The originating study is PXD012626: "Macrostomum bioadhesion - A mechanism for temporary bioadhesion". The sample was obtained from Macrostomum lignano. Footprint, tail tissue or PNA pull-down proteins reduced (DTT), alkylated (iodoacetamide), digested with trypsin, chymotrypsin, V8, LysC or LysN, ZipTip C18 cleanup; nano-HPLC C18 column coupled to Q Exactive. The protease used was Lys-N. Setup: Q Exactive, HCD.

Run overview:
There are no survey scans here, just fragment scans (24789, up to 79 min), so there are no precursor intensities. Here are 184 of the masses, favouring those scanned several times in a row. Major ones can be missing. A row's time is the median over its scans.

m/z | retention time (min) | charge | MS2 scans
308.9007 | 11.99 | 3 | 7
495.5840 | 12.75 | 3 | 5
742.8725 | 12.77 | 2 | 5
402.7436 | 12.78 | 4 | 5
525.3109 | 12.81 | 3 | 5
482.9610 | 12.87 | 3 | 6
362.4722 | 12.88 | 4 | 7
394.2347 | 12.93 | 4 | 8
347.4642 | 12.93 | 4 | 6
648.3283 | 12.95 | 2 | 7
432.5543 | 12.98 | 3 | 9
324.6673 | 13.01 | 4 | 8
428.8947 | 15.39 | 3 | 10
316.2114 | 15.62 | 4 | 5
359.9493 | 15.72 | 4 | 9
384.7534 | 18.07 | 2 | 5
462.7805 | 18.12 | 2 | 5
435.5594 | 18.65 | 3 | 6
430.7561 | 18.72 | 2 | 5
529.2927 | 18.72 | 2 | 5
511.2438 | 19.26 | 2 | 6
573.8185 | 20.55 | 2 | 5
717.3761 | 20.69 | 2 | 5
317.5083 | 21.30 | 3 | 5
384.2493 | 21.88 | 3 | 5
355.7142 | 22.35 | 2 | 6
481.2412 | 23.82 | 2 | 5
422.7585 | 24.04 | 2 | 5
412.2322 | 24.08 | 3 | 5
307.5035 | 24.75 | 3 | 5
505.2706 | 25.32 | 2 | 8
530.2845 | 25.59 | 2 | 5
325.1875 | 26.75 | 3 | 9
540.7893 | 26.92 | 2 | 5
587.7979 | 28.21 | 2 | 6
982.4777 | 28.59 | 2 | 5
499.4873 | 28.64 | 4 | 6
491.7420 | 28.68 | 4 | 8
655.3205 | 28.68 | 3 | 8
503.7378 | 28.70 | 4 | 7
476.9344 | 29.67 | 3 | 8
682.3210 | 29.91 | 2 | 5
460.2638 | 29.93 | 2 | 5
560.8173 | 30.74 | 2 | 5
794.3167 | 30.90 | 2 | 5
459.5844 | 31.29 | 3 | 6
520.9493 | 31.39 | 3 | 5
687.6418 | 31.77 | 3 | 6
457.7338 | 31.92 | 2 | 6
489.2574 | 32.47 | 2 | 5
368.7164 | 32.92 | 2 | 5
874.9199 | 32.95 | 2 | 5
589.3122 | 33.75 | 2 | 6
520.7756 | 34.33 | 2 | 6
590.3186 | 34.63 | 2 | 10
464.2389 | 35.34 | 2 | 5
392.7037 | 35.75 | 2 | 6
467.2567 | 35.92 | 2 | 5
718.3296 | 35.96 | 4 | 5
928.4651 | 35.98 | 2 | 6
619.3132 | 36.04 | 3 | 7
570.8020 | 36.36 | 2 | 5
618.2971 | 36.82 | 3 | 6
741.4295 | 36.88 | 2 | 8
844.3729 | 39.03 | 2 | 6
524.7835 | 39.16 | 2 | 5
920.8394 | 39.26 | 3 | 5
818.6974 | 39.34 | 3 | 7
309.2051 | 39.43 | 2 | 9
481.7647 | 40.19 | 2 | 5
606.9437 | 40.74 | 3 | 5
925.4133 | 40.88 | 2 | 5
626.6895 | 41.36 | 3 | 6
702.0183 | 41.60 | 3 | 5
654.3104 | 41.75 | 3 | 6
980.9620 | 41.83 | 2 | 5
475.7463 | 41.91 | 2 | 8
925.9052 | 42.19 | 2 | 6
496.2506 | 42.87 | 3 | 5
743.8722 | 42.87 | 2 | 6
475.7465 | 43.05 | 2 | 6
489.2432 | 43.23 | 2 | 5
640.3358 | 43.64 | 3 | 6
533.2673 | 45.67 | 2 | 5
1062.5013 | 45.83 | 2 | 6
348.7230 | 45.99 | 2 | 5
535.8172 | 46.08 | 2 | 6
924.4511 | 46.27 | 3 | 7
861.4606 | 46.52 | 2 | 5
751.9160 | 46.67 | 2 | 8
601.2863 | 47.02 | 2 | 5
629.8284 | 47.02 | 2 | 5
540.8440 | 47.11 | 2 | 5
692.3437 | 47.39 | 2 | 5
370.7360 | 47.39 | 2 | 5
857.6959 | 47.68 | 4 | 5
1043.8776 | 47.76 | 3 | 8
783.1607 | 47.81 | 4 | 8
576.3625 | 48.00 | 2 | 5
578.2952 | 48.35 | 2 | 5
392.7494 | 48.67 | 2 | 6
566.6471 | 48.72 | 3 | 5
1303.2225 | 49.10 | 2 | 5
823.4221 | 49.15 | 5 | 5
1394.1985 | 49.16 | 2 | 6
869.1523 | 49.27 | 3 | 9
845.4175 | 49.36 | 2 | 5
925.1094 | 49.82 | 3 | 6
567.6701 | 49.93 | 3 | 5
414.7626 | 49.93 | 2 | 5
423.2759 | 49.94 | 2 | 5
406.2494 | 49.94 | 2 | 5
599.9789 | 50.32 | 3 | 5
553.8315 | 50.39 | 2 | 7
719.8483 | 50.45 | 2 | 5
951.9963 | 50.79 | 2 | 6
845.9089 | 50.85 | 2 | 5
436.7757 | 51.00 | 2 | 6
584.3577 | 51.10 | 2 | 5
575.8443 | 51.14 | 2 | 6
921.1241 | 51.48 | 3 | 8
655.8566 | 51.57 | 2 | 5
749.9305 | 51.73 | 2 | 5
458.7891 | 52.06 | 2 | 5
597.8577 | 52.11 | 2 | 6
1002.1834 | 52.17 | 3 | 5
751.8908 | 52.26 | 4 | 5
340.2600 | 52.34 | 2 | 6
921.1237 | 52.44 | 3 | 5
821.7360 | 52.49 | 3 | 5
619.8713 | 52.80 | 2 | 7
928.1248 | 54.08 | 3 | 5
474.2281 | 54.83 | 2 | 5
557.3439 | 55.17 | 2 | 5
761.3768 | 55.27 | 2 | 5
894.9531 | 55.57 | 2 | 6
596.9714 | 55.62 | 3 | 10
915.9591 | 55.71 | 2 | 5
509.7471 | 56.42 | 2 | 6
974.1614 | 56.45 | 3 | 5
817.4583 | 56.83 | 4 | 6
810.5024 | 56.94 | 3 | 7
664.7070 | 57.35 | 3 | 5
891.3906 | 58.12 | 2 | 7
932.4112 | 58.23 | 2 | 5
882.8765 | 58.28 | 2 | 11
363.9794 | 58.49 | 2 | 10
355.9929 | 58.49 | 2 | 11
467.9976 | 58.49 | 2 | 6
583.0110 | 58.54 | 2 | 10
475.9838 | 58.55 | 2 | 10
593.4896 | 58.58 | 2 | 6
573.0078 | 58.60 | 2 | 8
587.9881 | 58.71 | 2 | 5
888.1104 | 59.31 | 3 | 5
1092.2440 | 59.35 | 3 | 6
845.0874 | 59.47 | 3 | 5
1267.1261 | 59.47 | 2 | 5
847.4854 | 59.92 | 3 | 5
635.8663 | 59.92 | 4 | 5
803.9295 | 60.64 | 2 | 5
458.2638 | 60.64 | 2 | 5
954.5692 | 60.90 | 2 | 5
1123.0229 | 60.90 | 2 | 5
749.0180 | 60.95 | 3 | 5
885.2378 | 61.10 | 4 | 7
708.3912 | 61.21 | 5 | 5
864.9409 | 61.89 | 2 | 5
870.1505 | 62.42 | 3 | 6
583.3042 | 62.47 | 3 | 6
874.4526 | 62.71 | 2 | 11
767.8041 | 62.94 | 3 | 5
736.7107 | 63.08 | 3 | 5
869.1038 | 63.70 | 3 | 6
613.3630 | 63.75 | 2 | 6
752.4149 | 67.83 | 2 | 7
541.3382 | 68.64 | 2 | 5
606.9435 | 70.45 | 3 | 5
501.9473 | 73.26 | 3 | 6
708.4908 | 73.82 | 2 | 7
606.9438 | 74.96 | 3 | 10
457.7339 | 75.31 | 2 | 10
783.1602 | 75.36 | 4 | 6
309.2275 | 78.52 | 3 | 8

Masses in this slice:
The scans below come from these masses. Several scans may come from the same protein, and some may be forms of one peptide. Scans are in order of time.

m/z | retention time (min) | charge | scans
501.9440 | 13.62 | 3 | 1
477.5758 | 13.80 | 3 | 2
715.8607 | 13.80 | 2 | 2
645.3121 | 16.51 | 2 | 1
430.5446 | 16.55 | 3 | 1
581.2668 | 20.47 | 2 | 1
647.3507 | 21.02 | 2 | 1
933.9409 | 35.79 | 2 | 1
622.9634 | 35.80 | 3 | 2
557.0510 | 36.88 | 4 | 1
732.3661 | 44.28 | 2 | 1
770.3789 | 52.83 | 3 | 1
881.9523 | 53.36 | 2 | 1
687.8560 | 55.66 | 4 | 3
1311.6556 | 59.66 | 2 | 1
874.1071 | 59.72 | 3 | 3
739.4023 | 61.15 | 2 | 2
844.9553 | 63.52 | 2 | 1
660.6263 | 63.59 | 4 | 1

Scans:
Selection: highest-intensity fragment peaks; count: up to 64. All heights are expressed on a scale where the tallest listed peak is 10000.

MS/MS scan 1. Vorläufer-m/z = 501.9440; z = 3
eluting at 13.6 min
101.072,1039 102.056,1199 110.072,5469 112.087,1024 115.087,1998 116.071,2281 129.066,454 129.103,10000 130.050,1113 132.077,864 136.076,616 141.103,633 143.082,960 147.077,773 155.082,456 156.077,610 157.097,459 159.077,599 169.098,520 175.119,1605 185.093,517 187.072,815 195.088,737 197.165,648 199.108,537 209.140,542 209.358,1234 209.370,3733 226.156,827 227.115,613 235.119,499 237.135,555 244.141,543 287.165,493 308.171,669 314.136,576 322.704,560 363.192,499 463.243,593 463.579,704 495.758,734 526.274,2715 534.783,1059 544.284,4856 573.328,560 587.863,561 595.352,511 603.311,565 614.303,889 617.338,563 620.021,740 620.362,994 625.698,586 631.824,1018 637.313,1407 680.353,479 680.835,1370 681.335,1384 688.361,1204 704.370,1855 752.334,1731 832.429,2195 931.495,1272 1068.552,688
What each peak is: y5 (617.338) | y6 (704.370) | y7 (832.429) | y8 (931.495) | y9 (1068.552) | y9^2 (534.783) | y10^2 (603.311) | y11^2 (631.824) | y12^2 (688.361) | b5 (573.328) | b5^2 (287.165) | y9-NH3^2 (526.274) | b3-H2O^2 (141.103) | internal-LGH (308.171) | Q immonium (101.072) | H immonium (110.072) | R-NH3 immonium (112.087)
Rank 1: KLGHHVQSSQNRL [99%]

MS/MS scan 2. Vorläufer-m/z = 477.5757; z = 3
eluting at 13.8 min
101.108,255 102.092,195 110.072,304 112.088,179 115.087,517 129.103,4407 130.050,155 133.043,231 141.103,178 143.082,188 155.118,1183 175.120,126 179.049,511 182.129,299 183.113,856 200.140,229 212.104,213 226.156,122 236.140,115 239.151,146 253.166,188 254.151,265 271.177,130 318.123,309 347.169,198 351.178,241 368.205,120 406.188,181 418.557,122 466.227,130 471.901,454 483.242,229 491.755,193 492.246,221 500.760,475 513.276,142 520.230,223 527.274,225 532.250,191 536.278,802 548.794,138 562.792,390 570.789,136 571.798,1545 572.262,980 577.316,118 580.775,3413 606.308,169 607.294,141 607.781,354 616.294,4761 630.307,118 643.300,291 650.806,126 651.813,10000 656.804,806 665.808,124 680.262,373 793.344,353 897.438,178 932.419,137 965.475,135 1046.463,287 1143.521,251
What each peak is: y1 (179.049) | y3 (406.188) | y4 (520.230) | y5 (680.262) | y6 (793.344) | y8^2 (532.250) | y9^2 (580.775) | y10^2 (616.294) | y11^2 (651.813) | b2 (200.140) | b3 (271.177) | b10^2 (548.794) | y2-NH3 (318.123) | y7-NH3 (932.419) | y8-NH3 (1046.463) | y9-NH3 (1143.521) | y9-NH3^2 (572.262) | y10-NH3^2 (607.781) | y11-NH3^2 (643.300) | b2-H2O (182.129) | b2-NH3 (183.113) | b3-H2O (253.166) | b3-NH3 (254.151) | a1 (101.108) | parent-NH3^3 (471.901) | internal-AA-CO (115.087) | internal-AA (143.082) | internal-PN (212.104) | internal-PNR (368.205) | R-NH3 immonium (112.088) | C(cam) immonium (133.043)
Rank 1: KAAPNRLC(+57.02)NARC(+57.02) [99%]

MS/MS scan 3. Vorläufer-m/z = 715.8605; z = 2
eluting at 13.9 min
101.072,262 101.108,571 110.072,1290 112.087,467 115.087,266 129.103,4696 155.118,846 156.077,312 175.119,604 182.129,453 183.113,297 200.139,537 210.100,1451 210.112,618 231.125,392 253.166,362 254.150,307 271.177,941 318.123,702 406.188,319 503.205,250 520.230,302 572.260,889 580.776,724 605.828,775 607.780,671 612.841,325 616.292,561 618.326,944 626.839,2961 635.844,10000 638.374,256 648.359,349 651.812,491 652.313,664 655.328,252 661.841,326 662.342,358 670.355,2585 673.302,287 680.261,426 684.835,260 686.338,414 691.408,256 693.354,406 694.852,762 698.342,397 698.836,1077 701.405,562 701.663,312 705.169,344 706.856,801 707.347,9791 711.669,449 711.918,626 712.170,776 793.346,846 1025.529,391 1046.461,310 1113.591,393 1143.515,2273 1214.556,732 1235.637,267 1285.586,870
The same neutral mass as scan 2, in a different charge state and at about the same time. The peaks in common include that scan's b3, y3, y4, y5, y6, y9^2, y10^2 and y11^2.
What each peak is: y3 (406.188) | y4 (520.230) | y5 (680.261) | y6 (793.346) | y9^2 (580.776) | y10^2 (616.292) | y11^2 (651.812) | b2 (200.139) | b3 (271.177) | b6 (638.374) | b9 (1025.529) | b11^2 (626.839) | y2-NH3 (318.123) | y4-NH3 (503.205) | y8-NH3 (1046.461) | y9-NH3 (1143.515) | y9-NH3^2 (572.260) | y10-NH3 (1214.556) | y10-NH3^2 (607.780) | y11-NH3 (1285.586) | b2-H2O (182.129) | b2-NH3 (183.113) | b3-H2O (253.166) | b3-NH3 (254.150) | b11-NH3 (1235.637) | b11-NH3^2 (618.326) | a1 (101.108) | parent-H2O^2 (706.856) | parent-NH3^2 (707.347) | R-NH3 immonium (112.087) | y11^2+i (652.313)
Rank 1: KAAPNRLC(+57.02)NARC(+57.02) [99%]

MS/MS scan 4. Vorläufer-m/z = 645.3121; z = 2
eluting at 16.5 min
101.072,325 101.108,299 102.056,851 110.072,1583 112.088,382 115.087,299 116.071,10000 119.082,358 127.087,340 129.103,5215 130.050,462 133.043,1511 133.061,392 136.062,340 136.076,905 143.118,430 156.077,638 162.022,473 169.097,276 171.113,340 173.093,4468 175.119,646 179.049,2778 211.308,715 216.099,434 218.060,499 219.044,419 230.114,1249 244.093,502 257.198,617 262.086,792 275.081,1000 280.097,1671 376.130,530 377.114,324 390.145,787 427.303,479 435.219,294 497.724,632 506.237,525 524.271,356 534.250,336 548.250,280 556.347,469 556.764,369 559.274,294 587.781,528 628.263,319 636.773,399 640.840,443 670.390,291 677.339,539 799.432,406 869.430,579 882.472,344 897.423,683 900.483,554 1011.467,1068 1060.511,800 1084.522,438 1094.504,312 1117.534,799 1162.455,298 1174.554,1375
What each peak is: y1 (116.071) | y2 (173.093) | y3 (230.114) | y4 (390.145) | b2 (257.198) | b4 (427.303) | b5 (556.347) | b6 (670.390) | b7 (799.432) | b8 (900.483) | b9 (1060.511) | b10 (1117.534) | b10^2 (559.274) | b11 (1174.554) | b11^2 (587.781) | b8-H2O (882.472) | a1 (101.108) | internal-GI-CO (143.118) | internal-GI (171.113) | internal-EN-CO (216.099) | internal-C(+57.02)G (218.060) | internal-EN (244.093) | internal-TC(+57.02) (262.086) | internal-C(+57.02)GG (275.081) | internal-TC(+57.02)GG (376.130) | E immonium (102.056) | C(cam) immonium (133.043)
Rank 1: KKGIENETC(+57.02)GGP [85%]; else KKGLENETC(+57.02)GGP [10%]

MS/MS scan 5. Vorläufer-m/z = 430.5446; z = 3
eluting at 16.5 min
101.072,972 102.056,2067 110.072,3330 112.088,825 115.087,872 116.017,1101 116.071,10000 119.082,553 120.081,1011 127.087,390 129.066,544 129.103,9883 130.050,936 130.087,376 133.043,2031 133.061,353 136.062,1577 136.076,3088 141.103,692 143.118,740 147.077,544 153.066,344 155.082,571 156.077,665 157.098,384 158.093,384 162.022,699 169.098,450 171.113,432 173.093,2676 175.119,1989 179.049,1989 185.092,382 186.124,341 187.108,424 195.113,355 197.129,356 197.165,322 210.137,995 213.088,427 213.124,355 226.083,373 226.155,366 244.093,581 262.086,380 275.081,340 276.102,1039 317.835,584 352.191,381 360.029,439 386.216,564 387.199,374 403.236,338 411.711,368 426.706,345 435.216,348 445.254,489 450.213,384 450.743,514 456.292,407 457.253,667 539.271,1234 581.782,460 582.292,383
What each peak is: y1 (116.071) | y2 (173.093) | b2^2 (129.103) | b8^2 (450.743) | y2-H2O (155.082) | internal-C(+57.02)GG (275.081) | E immonium (102.056) | C(cam) immonium (133.043)
Rank 1: KKGIENETC(+57.02)GGP [80%]; else KKGLENETC(+57.02)GGP [10%]

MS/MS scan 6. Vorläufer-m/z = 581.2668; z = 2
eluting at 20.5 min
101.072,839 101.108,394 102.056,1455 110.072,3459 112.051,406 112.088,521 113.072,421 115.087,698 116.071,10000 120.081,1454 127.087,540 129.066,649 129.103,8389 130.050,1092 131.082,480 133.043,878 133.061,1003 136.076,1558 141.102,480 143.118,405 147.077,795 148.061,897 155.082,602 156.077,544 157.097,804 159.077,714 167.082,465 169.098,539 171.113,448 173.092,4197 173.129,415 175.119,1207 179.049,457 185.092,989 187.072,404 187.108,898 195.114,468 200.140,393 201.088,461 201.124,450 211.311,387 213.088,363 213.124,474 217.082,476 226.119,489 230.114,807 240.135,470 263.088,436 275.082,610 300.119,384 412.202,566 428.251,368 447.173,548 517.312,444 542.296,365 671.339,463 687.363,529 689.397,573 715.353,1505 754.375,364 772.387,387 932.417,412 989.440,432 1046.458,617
Compared with scan 4, this peptide measures about 128.09 Da lighter. The peaks in common include that scan's y1, y2 and y3. Shifted by that mass: that scan's b5 to 428.251 (b4 here), b6 to 542.296 (b5 here), b7 to 671.339 (b6 here), b8 to 772.387 (b7 here), b9 to 932.417 (b8 here).
What each peak is: y1 (116.071) | y2 (173.092) | y3 (230.114) | b4 (428.251) | b5 (542.296) | b6 (671.339) | b7 (772.387) | b8 (932.417) | b9 (989.440) | b10 (1046.458) | y2-H2O (155.082) | b2-NH3 (169.098) | b7-H2O (754.375) | a1 (101.108) | internal-C(+57.02)GG (275.082) | E immonium (102.056) | C(cam) immonium (133.043)
Rank 1: KGIENETC(+57.02)GGP [85%]; else KGLENETC(+57.02)GGP [10%]

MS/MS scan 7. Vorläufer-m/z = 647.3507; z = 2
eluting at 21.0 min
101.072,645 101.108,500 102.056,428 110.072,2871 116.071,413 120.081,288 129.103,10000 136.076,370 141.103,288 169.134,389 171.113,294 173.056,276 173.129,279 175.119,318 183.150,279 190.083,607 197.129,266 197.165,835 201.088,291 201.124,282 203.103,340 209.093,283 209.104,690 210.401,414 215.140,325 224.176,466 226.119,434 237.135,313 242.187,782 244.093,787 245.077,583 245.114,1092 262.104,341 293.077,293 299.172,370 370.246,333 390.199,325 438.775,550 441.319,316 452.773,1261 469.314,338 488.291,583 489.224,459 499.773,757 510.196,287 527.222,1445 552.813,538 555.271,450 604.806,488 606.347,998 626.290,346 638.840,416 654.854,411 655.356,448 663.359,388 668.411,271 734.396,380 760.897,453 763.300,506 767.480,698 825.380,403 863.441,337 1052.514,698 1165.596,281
What each peak is: y2 (190.083) | y5 (527.222) | y6 (626.290) | y8 (825.380) | y11 (1052.514) | y12 (1165.596) | b2 (242.187) | b4 (370.246) | b5 (469.314) | b7 (668.411) | b8 (767.480) | b9^2 (452.773) | b10^2 (488.291) | b11^2 (552.813) | y2-NH3 (173.056) | y5-NH3 (510.196) | b2-H2O (224.176) | a1 (101.108) | a5 (441.319) | parent-NH3^2 (638.840) | internal-VAQ (299.172) | Q immonium (101.072) | E immonium (102.056) | H immonium (110.072)
Rank 1: KLGAVAQVHAENG [99%]

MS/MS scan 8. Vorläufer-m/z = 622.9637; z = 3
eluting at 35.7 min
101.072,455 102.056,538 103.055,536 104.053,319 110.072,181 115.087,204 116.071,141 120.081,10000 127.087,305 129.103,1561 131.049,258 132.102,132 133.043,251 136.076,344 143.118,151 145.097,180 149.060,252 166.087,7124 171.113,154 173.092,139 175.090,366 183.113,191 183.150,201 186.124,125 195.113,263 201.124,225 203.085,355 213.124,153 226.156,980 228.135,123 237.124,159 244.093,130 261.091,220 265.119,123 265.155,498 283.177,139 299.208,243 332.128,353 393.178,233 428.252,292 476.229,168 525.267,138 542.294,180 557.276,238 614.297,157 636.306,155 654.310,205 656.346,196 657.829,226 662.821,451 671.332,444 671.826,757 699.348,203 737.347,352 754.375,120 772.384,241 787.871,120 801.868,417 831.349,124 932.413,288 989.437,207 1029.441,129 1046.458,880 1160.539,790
Against scan 6, this peptide measures about 705.35 Da heavier. The peaks in common include that scan's b4, b5, b6, b7, b8, b9 and b10.
What each peak is: y1 (166.087) | y2 (265.155) | b2 (186.124) | b3 (299.208) | b4 (428.252) | b5 (542.294) | b6 (671.332) | b7 (772.384) | b8 (932.413) | b9 (989.437) | b10 (1046.458) | b12^2 (636.306) | b13^2 (671.826) | b14^2 (737.347) | b15^2 (801.868) | b5-NH3 (525.267) | b6-NH3 (654.310) | b7-H2O (754.375) | b10-NH3 (1029.441) | b13-H2O^2 (662.821) | internal-GI-CO (143.118) | internal-GI (171.113) | internal-AM-CO (175.090) | internal-AM (203.085) | internal-PK (226.156) | internal-EN (244.093) | internal-ME (261.091) | internal-GPK (283.177) | internal-AME (332.128) | internal-PKAME (557.276) | internal-PKAMEV (656.346) | E immonium (102.056) | M immonium (104.053) | F immonium (120.081) | C(cam) immonium (133.043)
Rank 1: KGIENETC(+57.02)GGPKAMEVF [99%]

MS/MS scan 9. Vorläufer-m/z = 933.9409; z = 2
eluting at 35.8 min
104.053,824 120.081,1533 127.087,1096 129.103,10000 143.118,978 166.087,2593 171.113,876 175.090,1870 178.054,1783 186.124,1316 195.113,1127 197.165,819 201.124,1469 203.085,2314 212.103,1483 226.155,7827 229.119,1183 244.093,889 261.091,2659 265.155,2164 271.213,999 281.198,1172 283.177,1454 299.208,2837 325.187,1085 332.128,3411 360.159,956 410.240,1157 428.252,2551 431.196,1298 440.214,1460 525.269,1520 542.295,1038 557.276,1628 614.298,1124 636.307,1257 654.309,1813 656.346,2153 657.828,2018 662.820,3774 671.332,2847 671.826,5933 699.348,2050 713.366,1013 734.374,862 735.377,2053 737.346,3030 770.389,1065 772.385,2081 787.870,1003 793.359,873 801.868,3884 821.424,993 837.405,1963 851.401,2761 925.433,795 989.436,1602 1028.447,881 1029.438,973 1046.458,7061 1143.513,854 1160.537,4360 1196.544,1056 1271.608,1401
Same neutral mass as scan 8, at another charge and at about the same time. Shared peaks include scan 8's b9, b10, b12^2, b13^2, b14^2, b15^2, y1 and y2.
What each peak is: y1 (166.087) | y2 (265.155) | y7 (821.424) | y11 (1196.544) | b2 (186.124) | b3 (299.208) | b4 (428.252) | b5 (542.295) | b6 (671.332) | b7 (772.385) | b9 (989.436) | b10 (1046.458) | b11 (1143.513) | b12 (1271.608) | b12^2 (636.307) | b13^2 (671.826) | b14^2 (737.346) | b15^2 (801.868) | b16^2 (851.401) | b3-H2O (281.198) | b4-H2O (410.240) | b5-NH3 (525.269) | b6-NH3 (654.309) | b10-H2O (1028.447) | b10-NH3 (1029.438) | b13-H2O^2 (662.820) | b15-NH3^2 (793.359) | a3 (271.213) | parent-NH3^2 (925.433) | internal-GI-CO (143.118) | internal-GI (171.113) | internal-AM-CO (175.090) | internal-EV-CO (201.124) | internal-AM (203.085) | internal-GGP (212.103) | internal-PK (226.155) | internal-EV (229.119) | internal-EN (244.093) | internal-ME (261.091) | internal-GPK (283.177) | internal-AME (332.128) | internal-MEV (360.159) | internal-AMEV (431.196) | internal-PKAME (557.276) | internal-PKAMEV (656.346) | M immonium (104.053) | F immonium (120.081)
Rank 1: KGIENETC(+57.02)GGPKAMEVF [99%]

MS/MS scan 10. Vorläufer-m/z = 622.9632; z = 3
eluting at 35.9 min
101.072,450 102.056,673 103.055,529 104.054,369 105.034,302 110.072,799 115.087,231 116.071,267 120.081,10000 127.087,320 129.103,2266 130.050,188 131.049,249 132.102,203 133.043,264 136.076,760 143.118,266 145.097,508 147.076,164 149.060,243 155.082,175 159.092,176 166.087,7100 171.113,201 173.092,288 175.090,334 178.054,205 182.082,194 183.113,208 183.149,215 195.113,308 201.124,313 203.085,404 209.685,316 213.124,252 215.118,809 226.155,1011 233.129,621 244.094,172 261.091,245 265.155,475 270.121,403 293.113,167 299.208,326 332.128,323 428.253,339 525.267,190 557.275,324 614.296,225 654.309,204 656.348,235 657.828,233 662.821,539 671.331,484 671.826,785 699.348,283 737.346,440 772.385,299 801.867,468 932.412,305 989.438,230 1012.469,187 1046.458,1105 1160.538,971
The same neutral mass as scan 9, in a different charge state and at about the same time. Recurring here: scan 9's b7, b9, b10, b13^2, b14^2, b15^2, y1 and y2.
What each peak is: y1 (166.087) | y2 (265.155) | b3 (299.208) | b4 (428.253) | b6 (671.331) | b7 (772.385) | b8 (932.412) | b9 (989.438) | b10 (1046.458) | b13^2 (671.826) | b14^2 (737.346) | b15^2 (801.867) | b5-NH3 (525.267) | b6-NH3 (654.309) | b13-H2O^2 (662.821) | internal-GP-CO (127.087) | internal-GI-CO (143.118) | internal-GP (155.082) | internal-GI (171.113) | internal-AM-CO (175.090) | internal-AM (203.085) | internal-PK (226.155) | internal-EN (244.094) | internal-ME (261.091) | internal-AME (332.128) | internal-PKAME (557.275) | internal-PKAMEV (656.348) | E immonium (102.056) | M immonium (104.054) | F immonium (120.081) | C(cam) immonium (133.043)
Rank 1: KGIENETC(+57.02)GGPKAMEVF [99%]

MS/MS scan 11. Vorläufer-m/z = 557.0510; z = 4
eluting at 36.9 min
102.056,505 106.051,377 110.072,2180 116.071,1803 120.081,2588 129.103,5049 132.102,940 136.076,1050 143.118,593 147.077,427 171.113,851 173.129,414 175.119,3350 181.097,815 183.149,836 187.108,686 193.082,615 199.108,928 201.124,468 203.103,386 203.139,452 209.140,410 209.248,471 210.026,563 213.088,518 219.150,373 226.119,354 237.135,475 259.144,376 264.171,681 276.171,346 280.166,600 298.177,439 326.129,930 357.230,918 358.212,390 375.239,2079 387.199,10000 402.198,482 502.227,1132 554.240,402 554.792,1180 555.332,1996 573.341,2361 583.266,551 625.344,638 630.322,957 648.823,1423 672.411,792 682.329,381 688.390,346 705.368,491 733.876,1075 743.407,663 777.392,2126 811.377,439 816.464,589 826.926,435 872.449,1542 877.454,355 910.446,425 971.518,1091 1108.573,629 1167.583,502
What each peak is: y1 (175.119) | y3 (387.199) | y4 (502.227) | y5 (630.322) | y6 (743.407) | y7 (872.449) | y8 (971.518) | y9 (1108.573) | y9^2 (554.792) | y11^2 (648.823) | y12^2 (705.368) | y13^2 (733.876) | y14^2 (777.392) | y15^2 (826.926) | y16^2 (877.454) | b2 (276.171) | b3 (375.239) | b5 (573.341) | b6 (672.411) | b8 (816.464) | b2-NH3 (259.144) | b3-H2O (357.230) | b3-NH3 (358.212) | b5-H2O (555.332) | internal-GL-CO (143.118) | internal-GL (171.113) | internal-TV-CO (173.129) | internal-PT-H2O (181.097) | internal-VS (187.108) | internal-PT (199.108) | internal-TV (201.124) | internal-HV-CO (209.140) | internal-DP (213.088) | internal-HV (237.135) | internal-VPT-H2O (280.166) | internal-VPT (298.177) | internal-GMH (326.129) | E immonium (102.056) | H immonium (110.072) | F immonium (120.081)
Rank 1: KFVPTVSGLGMHVEIKDPDR [99%]

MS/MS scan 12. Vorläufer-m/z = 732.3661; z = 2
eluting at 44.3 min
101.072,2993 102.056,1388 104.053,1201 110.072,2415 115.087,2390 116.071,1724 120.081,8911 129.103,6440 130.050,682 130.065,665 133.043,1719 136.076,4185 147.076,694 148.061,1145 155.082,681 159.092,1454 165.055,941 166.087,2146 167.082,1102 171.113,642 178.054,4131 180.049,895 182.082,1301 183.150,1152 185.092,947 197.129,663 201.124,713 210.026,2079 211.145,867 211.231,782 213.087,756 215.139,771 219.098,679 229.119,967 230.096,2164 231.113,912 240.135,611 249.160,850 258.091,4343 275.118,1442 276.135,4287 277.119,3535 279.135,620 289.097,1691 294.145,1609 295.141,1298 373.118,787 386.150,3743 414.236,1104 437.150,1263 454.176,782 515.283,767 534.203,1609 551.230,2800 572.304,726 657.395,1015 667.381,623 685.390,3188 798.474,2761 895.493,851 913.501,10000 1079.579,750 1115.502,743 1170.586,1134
What each peak is: y1 (166.087) | y2 (294.145) | y3 (454.176) | y4 (551.230) | b4 (414.236) | b5 (515.283) | b6 (572.304) | b7 (685.390) | b8 (798.474) | b9 (913.501) | b11 (1170.586) | y2-H2O (276.135) | y2-NH3 (277.119) | y3-NH3 (437.150) | y4-NH3 (534.203) | b7-H2O (667.381) | b9-H2O (895.493) | a7 (657.395) | internal-DPC(+57.02) (373.118) | internal-PC(+57.02)Q (386.150) | Q immonium (101.072) | E immonium (102.056) | F immonium (120.081) | C(cam) immonium (133.043)
Rank 1: KGVETGILDPC(+57.02)QF [99%]

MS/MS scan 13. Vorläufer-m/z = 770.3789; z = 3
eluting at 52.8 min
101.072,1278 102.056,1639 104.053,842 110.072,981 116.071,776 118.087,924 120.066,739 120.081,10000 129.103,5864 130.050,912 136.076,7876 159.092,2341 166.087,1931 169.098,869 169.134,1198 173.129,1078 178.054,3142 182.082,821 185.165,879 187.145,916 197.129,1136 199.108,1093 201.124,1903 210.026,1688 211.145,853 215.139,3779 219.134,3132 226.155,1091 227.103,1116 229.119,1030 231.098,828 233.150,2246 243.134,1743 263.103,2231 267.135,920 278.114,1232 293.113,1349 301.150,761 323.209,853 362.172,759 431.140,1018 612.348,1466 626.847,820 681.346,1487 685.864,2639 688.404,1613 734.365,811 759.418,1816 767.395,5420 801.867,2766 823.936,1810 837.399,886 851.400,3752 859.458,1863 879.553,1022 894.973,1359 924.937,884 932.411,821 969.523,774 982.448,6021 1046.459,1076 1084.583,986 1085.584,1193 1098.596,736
Relative to scan 8, the neutral mass is about 442.25 Da heavier. The peaks in common include scan 8's b8, b10 and b15^2.
What each peak is: y1 (120.066) | y2 (233.150) | b8 (932.411) | b10 (1046.459) | b15^2 (801.867) | b16^2 (851.400) | b17^2 (924.937) | b18^2 (982.448) | y1-H2O (102.056) | y2-H2O (215.139) | b2-NH3 (169.098) | internal-VFD (362.172) | M immonium (104.053) | F immonium (120.081)
Rank 1: KGIENETC(+57.02)GGPKAMEVFDLLT [90%]

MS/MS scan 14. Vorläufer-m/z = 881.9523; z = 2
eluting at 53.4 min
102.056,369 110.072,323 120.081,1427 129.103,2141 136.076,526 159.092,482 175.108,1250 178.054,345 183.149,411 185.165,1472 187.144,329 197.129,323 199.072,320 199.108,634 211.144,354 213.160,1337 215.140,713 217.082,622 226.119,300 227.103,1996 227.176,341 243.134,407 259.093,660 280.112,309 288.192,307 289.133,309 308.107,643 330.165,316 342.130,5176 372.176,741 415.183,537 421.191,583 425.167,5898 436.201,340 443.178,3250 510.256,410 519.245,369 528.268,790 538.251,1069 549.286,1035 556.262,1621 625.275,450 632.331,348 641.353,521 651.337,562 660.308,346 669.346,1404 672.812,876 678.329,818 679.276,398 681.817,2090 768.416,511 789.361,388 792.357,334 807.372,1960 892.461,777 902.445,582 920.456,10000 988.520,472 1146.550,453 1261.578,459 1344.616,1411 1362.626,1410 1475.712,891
What each peak is: y2 (175.108) | y3 (288.192) | b2 (289.133) | b3 (436.201) | b4 (549.286) | b5 (678.329) | b6 (807.372) | b7 (920.456) | b9 (1146.550) | b10 (1261.578) | b11 (1362.626) | b11^2 (681.817) | b12 (1475.712) | b6-H2O (789.361) | b7-H2O (902.445) | b11-H2O (1344.616) | b11-H2O^2 (672.812) | a7 (892.461) | internal-DTL (330.165) | internal-PED (342.130) | internal-IEE (372.176) | internal-C(+57.02)FI (421.191) | internal-PEDT (443.178) | internal-FIEE (519.245) | internal-PEDTL (556.262) | internal-PEDTLL (669.346) | E immonium (102.056) | F immonium (120.081)
Rank 1: KC(+57.02)FIEEIPEDTLLVG [99%]

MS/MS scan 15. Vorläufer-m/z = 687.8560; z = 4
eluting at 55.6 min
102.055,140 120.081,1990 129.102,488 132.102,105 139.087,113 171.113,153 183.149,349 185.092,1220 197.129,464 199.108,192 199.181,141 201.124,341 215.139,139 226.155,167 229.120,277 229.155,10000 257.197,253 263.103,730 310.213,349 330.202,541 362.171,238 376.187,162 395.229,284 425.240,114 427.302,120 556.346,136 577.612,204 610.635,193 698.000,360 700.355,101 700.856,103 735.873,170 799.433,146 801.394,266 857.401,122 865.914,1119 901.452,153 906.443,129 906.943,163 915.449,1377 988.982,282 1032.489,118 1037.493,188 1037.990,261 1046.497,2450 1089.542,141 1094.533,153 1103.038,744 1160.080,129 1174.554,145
Relative to scan 4, the neutral mass is about 1458.79 Da heavier. Recurring here: scan 4's b2, b4, b5, b7 and b11.
What each peak is: y1 (132.102) | y2 (229.155) | y3 (330.202) | b2 (257.197) | b2^2 (129.102) | b4 (427.302) | b5 (556.346) | b7 (799.433) | b11 (1174.554) | b13^2 (700.355) | b14^2 (735.873) | b15^2 (801.394) | b16^2 (865.914) | b16^3 (577.612) | b17^2 (915.449) | b17^3 (610.635) | b18^2 (988.982) | b19^2 (1046.497) | b19^3 (698.000) | b20^2 (1103.038) | b16-NH3^2 (857.401) | b17-H2O^2 (906.443) | b17-NH3^2 (906.943) | b19-H2O^2 (1037.493) | b19-NH3^2 (1037.990) | b20-NH3^2 (1094.533) | internal-GI (171.113) | internal-LT-H2O (197.129) | internal-TP (199.108) | internal-EV-CO (201.124) | internal-LT (215.139) | internal-PK (226.155) | internal-EV (229.120) | internal-FD (263.103) | internal-VFD (362.171) | internal-EVF (376.187) | E immonium (102.055) | F immonium (120.081) | b13^2+i (700.856)
Rank 1: KKGIENETC(+57.02)GGPKAMEVFDLLTTPI [99%]

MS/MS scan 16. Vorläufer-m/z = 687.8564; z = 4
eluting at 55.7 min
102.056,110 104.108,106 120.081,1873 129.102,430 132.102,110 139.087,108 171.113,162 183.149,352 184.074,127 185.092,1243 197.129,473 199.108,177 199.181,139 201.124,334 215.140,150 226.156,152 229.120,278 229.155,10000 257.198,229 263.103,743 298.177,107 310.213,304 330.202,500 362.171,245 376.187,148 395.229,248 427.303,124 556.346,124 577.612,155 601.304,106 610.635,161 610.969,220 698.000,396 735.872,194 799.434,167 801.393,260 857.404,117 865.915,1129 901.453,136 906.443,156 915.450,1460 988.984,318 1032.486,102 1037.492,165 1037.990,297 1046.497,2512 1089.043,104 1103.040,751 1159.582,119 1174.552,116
The same precursor as scan 15 and at about the same time. Recurring here: scan 15's b17^3, b18^2, b19^2, b19^3, b20^2, y1, y2 and y3.
What each peak is: y1 (132.102) | y2 (229.155) | y3 (330.202) | b2 (257.198) | b2^2 (129.102) | b4 (427.303) | b5 (556.346) | b7 (799.434) | b11 (1174.552) | b14^2 (735.872) | b15^2 (801.393) | b16^2 (865.915) | b16^3 (577.612) | b17^2 (915.450) | b17^3 (610.635) | b18^2 (988.984) | b19^2 (1046.497) | b19^3 (698.000) | b20^2 (1103.040) | b21^2 (1159.582) | b16-NH3^2 (857.404) | b17-H2O^2 (906.443) | b19-H2O^2 (1037.492) | b19-NH3^2 (1037.990) | internal-GI (171.113) | internal-LT-H2O (197.129) | internal-TP (199.108) | internal-EV-CO (201.124) | internal-LT (215.140) | internal-PK (226.156) | internal-EV (229.120) | internal-FD (263.103) | internal-VFD (362.171) | internal-EVF (376.187) | E immonium (102.056) | F immonium (120.081) | b17^3+i (610.969)
Rank 1: KKGIENETC(+57.02)GGPKAMEVFDLLTTPI [99%]

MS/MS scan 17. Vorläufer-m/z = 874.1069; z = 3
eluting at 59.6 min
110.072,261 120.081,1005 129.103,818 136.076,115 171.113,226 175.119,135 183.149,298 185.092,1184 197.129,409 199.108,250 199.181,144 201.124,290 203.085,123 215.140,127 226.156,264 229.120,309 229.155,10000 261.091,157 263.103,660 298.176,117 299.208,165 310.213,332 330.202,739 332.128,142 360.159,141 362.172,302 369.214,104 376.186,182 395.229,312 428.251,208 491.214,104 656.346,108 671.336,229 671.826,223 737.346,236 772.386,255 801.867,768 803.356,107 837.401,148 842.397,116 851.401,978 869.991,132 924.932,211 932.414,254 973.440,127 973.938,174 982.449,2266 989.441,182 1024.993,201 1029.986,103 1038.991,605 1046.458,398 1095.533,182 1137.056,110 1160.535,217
Relative to scan 15, this peptide measures about 128.10 Da lighter. The peaks in common include scan 15's y2 and y3. Shifted by that mass, divided by the ion's charge: that scan's b4 to 299.208 (b3 here), b5 to 428.251 (b4 here), b7 to 671.336 (b6 here), b11 to 1046.458 (b10 here), b14^2 to 671.826 (b13^2 here).
What each peak is: y2 (229.155) | y3 (330.202) | b3 (299.208) | b4 (428.251) | b6 (671.336) | b7 (772.386) | b8 (932.414) | b9 (989.441) | b10 (1046.458) | b13^2 (671.826) | b14^2 (737.346) | b15^2 (801.867) | b16^2 (851.401) | b17^2 (924.932) | b18^2 (982.449) | b19^2 (1038.991) | b20^2 (1095.533) | b16-H2O^2 (842.397) | b18-H2O^2 (973.440) | b18-NH3^2 (973.938) | b19-H2O^2 (1029.986) | b21-H2O^2 (1137.056) | internal-GI (171.113) | internal-LT-H2O (197.129) | internal-TP (199.108) | internal-EV-CO (201.124) | internal-AM (203.085) | internal-LT (215.140) | internal-PK (226.156) | internal-EV (229.120) | internal-ME (261.091) | internal-FD (263.103) | internal-AME (332.128) | internal-MEV (360.159) | internal-VFD (362.172) | internal-EVF (376.186) | internal-EVFD (491.214) | internal-PKAMEV (656.346) | F immonium (120.081)
Rank 1: KGIENETC(+57.02)GGPKAMEVFDLLTTPI [99%]

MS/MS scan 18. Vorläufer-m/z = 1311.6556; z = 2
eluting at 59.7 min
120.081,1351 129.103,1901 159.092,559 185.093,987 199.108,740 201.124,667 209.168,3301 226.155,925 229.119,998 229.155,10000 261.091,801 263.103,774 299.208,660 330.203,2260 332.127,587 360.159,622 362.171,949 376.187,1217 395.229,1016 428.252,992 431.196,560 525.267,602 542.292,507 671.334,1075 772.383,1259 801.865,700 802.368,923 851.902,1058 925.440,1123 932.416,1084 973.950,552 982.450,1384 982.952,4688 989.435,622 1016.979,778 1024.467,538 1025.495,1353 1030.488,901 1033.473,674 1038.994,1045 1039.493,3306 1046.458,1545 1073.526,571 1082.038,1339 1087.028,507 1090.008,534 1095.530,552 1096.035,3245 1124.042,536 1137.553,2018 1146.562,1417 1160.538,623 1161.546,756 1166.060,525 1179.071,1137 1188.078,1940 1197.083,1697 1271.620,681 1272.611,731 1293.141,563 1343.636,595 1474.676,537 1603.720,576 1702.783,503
What each peak is: y2 (229.155) | y3 (330.203) | y21^2 (1161.546) | b3 (299.208) | b4 (428.252) | b5 (542.292) | b6 (671.334) | b7 (772.383) | b8 (932.416) | b9 (989.435) | b10 (1046.458) | b12 (1271.620) | b15^2 (801.865) | b18^2 (982.450) | b19^2 (1038.994) | b20^2 (1095.530) | b5-NH3 (525.267) | b19-NH3^2 (1030.488) | b20-NH3^2 (1087.028) | b21-NH3^2 (1137.553) | b22-NH3^2 (1188.078) | internal-TP (199.108) | internal-EV-CO (201.124) | internal-PK (226.155) | internal-EV (229.119) | internal-ME (261.091) | internal-FD (263.103) | internal-AME (332.127) | internal-MEV (360.159) | internal-VFD (362.171) | internal-EVF (376.187) | internal-AMEV (431.196) | F immonium (120.081) | b15^2+i (802.368) | b18^2+i (982.952) | b19^2+i (1039.493) | b20^2+i (1096.035)
Rank 1: KGIENETC(+57.02)GGPKAMEVFDLLTTPI via the M+2 peak [98%]

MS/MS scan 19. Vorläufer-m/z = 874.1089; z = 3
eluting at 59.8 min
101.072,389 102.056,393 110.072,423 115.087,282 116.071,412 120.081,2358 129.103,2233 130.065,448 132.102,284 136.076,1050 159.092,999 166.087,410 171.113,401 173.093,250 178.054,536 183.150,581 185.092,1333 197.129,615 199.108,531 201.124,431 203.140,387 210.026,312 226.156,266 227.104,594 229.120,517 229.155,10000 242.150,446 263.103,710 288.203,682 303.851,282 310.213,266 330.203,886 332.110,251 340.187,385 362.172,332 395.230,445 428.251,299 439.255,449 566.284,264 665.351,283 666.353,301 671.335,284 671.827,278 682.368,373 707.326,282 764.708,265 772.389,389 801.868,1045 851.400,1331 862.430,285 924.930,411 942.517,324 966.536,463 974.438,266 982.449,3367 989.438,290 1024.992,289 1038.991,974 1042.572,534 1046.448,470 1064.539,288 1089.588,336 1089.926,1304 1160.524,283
Same precursor as scan 17 and at about the same time. Recurring here: scan 17's b13^2, b15^2, b16^2, b17^2, b18^2, b19^2, y2 and y3.
What each peak is: y1 (132.102) | y2 (229.155) | y3 (330.203) | b4 (428.251) | b6 (671.335) | b7 (772.389) | b9 (989.438) | b13^2 (671.827) | b15^2 (801.868) | b16^2 (851.400) | b17^2 (924.930) | b18^2 (982.449) | b19^2 (1038.991) | internal-GI (171.113) | internal-TP (199.108) | internal-EV-CO (201.124) | internal-PK (226.156) | internal-EV (229.120) | internal-FD (263.103) | internal-VFD (362.172) | E immonium (102.056) | F immonium (120.081)
Rank 1: KGIENETC(+57.02)GGPKAMEVFDLLTTPI [99%]

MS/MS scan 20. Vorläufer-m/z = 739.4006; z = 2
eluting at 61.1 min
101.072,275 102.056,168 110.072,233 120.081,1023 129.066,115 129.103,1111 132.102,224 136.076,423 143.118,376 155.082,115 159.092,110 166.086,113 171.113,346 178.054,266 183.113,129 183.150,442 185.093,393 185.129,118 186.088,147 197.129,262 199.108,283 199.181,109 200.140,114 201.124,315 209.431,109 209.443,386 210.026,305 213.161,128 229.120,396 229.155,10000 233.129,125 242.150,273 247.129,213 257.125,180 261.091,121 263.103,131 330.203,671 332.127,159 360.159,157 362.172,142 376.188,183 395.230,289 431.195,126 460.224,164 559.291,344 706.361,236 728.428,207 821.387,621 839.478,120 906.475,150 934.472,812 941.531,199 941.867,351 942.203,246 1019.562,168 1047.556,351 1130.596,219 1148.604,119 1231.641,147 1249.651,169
Compared with scan 19, the neutral mass is about 1142.52 Da lighter. Recurring here: that scan's y1, y2 and y3.
What each peak is: y1 (132.102) | y2 (229.155) | y3 (330.203) | b2 (200.140) | b4 (460.224) | b5 (559.291) | b6 (706.361) | b7 (821.387) | b8 (934.472) | b9 (1047.556) | b10 (1148.604) | b11 (1249.651) | b2-NH3 (183.113) | b10-H2O (1130.596) | b11-H2O (1231.641) | a8 (906.475) | a9 (1019.562) | internal-TP-CO (171.113) | internal-TP (199.108) | internal-EV-CO (201.124) | internal-EV (229.120) | internal-ME (261.091) | internal-FD (263.103) | internal-AME (332.127) | internal-MEV (360.159) | internal-VFD (362.172) | internal-EVF (376.188) | internal-AMEV (431.195) | E immonium (102.056) | F immonium (120.081)
Rank 1: KAMEVFDLLTTPI [99%]

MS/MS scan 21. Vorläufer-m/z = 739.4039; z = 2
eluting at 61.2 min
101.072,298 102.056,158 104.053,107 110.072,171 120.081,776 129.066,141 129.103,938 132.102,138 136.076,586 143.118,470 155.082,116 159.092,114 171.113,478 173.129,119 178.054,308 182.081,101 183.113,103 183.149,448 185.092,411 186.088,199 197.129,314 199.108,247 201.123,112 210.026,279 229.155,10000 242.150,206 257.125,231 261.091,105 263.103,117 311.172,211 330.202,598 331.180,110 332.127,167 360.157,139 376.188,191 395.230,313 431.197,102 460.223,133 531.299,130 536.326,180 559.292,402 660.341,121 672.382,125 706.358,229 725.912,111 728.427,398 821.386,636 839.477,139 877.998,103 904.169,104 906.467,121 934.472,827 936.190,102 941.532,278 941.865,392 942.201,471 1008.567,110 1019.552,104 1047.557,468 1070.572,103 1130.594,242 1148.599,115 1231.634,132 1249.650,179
The same precursor as scan 20 and at about the same time. Shared peaks include that scan's b7, b8, b9, b10, b11, y1, y2 and y3.
What each peak is: y1 (132.102) | y2 (229.155) | y3 (330.202) | b3 (331.180) | b4 (460.223) | b5 (559.292) | b6 (706.358) | b7 (821.386) | b8 (934.472) | b9 (1047.557) | b10 (1148.599) | b11 (1249.650) | b2-NH3 (183.113) | b10-H2O (1130.594) | b11-H2O (1231.634) | a5 (531.299) | internal-TP-CO (171.113) | internal-TP (199.108) | internal-ME (261.091) | internal-FD (263.103) | internal-AME (332.127) | internal-MEV (360.157) | internal-EVF (376.188) | internal-AMEV (431.197) | E immonium (102.056) | M immonium (104.053) | F immonium (120.081)
Rank 1: KAMEVFDLLTTPI [99%]

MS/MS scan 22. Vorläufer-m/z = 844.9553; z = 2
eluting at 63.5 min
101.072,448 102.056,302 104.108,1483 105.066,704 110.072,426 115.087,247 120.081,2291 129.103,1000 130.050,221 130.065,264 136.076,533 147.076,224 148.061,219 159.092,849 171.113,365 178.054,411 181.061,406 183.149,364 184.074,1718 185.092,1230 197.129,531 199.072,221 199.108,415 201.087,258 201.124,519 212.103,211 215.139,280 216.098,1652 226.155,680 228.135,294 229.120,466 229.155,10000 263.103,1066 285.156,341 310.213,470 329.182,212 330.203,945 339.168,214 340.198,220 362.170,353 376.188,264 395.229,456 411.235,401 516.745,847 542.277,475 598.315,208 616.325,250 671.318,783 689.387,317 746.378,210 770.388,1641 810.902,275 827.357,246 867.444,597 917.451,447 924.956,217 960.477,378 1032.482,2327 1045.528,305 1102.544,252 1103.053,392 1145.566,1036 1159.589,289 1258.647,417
Compared with scan 21, this peptide measures about 211.10 Da heavier. Shared peaks include that scan's y2 and y3. Shifted by that mass: that scan's b3 to 542.277 (b6 here), b4 to 671.318 (b7 here), b5 to 770.388 (b8 here), b6 to 917.451 (b9 here), b7 to 1032.482 (b10 here).
What each peak is: y2 (229.155) | y3 (330.203) | b3 (212.103) | b4 (340.198) | b5 (411.235) | b6 (542.277) | b7 (671.318) | b8 (770.388) | b9 (917.451) | b10 (1032.482) | b10^2 (516.745) | b11 (1145.566) | b12 (1258.647) | internal-TP-CO (171.113) | internal-LT-H2O (197.129) | internal-TP (199.108) | internal-EV-CO (201.124) | internal-LT (215.139) | internal-PK (226.155) | internal-EV (229.120) | internal-FD (263.103) | internal-VFD (362.170) | internal-EVF (376.188) | E immonium (102.056) | F immonium (120.081)
Rank 1: GGPKAMEVFDLLTTPI [99%]

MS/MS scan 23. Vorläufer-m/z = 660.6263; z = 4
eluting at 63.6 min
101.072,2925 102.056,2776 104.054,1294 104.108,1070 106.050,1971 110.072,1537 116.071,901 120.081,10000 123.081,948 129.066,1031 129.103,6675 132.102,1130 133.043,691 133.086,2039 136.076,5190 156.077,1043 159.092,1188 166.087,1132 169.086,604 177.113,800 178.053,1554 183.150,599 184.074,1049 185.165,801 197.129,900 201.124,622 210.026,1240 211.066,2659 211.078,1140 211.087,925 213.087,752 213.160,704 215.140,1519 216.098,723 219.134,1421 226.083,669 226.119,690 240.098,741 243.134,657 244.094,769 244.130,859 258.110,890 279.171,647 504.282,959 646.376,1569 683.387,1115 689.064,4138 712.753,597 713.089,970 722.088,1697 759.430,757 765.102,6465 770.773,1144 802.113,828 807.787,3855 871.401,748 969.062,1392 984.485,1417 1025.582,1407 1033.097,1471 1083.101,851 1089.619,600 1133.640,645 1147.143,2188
What each peak is: y1 (106.050) | y2 (219.134) | b2 (244.130) | b16^2 (969.062) | b16^3 (646.376) | b17^2 (1033.097) | b17^3 (689.064) | b18^3 (722.088) | b19^2 (1147.143) | b19^3 (765.102) | b20^3 (807.787) | y2-H2O (201.124) | b2-H2O (226.119) | Q immonium (101.072) | E immonium (102.056)
Rank 1: KDKLTDLELRVRQLLDQVEQIS [90%]

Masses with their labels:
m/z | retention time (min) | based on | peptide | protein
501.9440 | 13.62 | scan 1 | KLGHHVQSSQNRL | dihydropyrimidinase (A0A267DVC6)
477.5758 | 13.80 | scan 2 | KAAPNRLC(+57.02)NARC(+57.02) | WSC domain-containing protein (A0A267GHR3)
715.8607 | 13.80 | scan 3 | KAAPNRLC(+57.02)NARC(+57.02) | WSC domain-containing protein (A0A267GHR3)
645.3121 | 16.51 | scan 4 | KKGIENETC(+57.02)GGP | WSC domain-containing protein (A0A267GHR3)
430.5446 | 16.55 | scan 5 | KKGIENETC(+57.02)GGP (I or L uncertain) | WSC domain-containing protein (A0A267GHR3)
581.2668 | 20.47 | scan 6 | KGIENETC(+57.02)GGP | WSC domain-containing protein (A0A267GHR3)
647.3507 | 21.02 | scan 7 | KLGAVAQVHAENG | dihydropyrimidinase (A0A267DVC6)
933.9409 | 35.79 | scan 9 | KGIENETC(+57.02)GGPKAMEVF | WSC domain-containing protein (A0A267GHR3)
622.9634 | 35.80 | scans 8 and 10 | KGIENETC(+57.02)GGPKAMEVF | WSC domain-containing protein (A0A267GHR3)
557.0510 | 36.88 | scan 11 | KFVPTVSGLGMHVEIKDPDR | GOLD domain-containing protein (A0A1I8I6E7)
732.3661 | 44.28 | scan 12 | KGVETGILDPC(+57.02)QF | dihydropyrimidinase (A0A267DVC6)
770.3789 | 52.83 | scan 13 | KGIENETC(+57.02)GGPKAMEVFDLLT | WSC domain-containing protein (A0A267GHR3)
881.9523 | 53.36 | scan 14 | KC(+57.02)FIEEIPEDTLLVG | GOLD domain-containing protein (A0A1I8I6E7)
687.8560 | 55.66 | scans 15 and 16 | KKGIENETC(+57.02)GGPKAMEVFDLLTTPI | WSC domain-containing protein (A0A267GHR3)
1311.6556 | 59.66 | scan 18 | KGIENETC(+57.02)GGPKAMEVFDLLTTPI via the M+2 peak | WSC domain-containing protein (A0A267GHR3)
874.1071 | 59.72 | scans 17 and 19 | KGIENETC(+57.02)GGPKAMEVFDLLTTPI | WSC domain-containing protein (A0A267GHR3)
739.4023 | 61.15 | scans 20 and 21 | KAMEVFDLLTTPI | WSC domain-containing protein (A0A267GHR3)
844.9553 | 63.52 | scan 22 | GGPKAMEVFDLLTTPI | WSC domain-containing protein (A0A267GHR3)
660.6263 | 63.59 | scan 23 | KDKLTDLELRVRQLLDQVEQIS | GOLD domain-containing protein (A0A1I8I6E7)

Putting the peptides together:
- Scans 1, 7 and 12: 3 peptides of dihydropyrimidinase (BOX15_Mlig032114g5, A0A267DVC6). These scans cover residues 12-24, 197-209 and 374-386 of its 595 residues.
- Scans 2, 3, 4, 5, 6, 8, 9, 10, 13, 15, 16, 17, 18, 19, 20, 21 and 22: 9 peptides of WSC domain-containing protein (BOX15_Mlig011934g3, A0A267GHR3). These scans cover residues 185-221 of its 221 residues.
- Scans 11, 14 and 23: 3 peptides of GOLD domain-containing protein (A0A1I8I6E7). These scans cover residues 16-30, 43-62 and 124-145 of its 244 residues.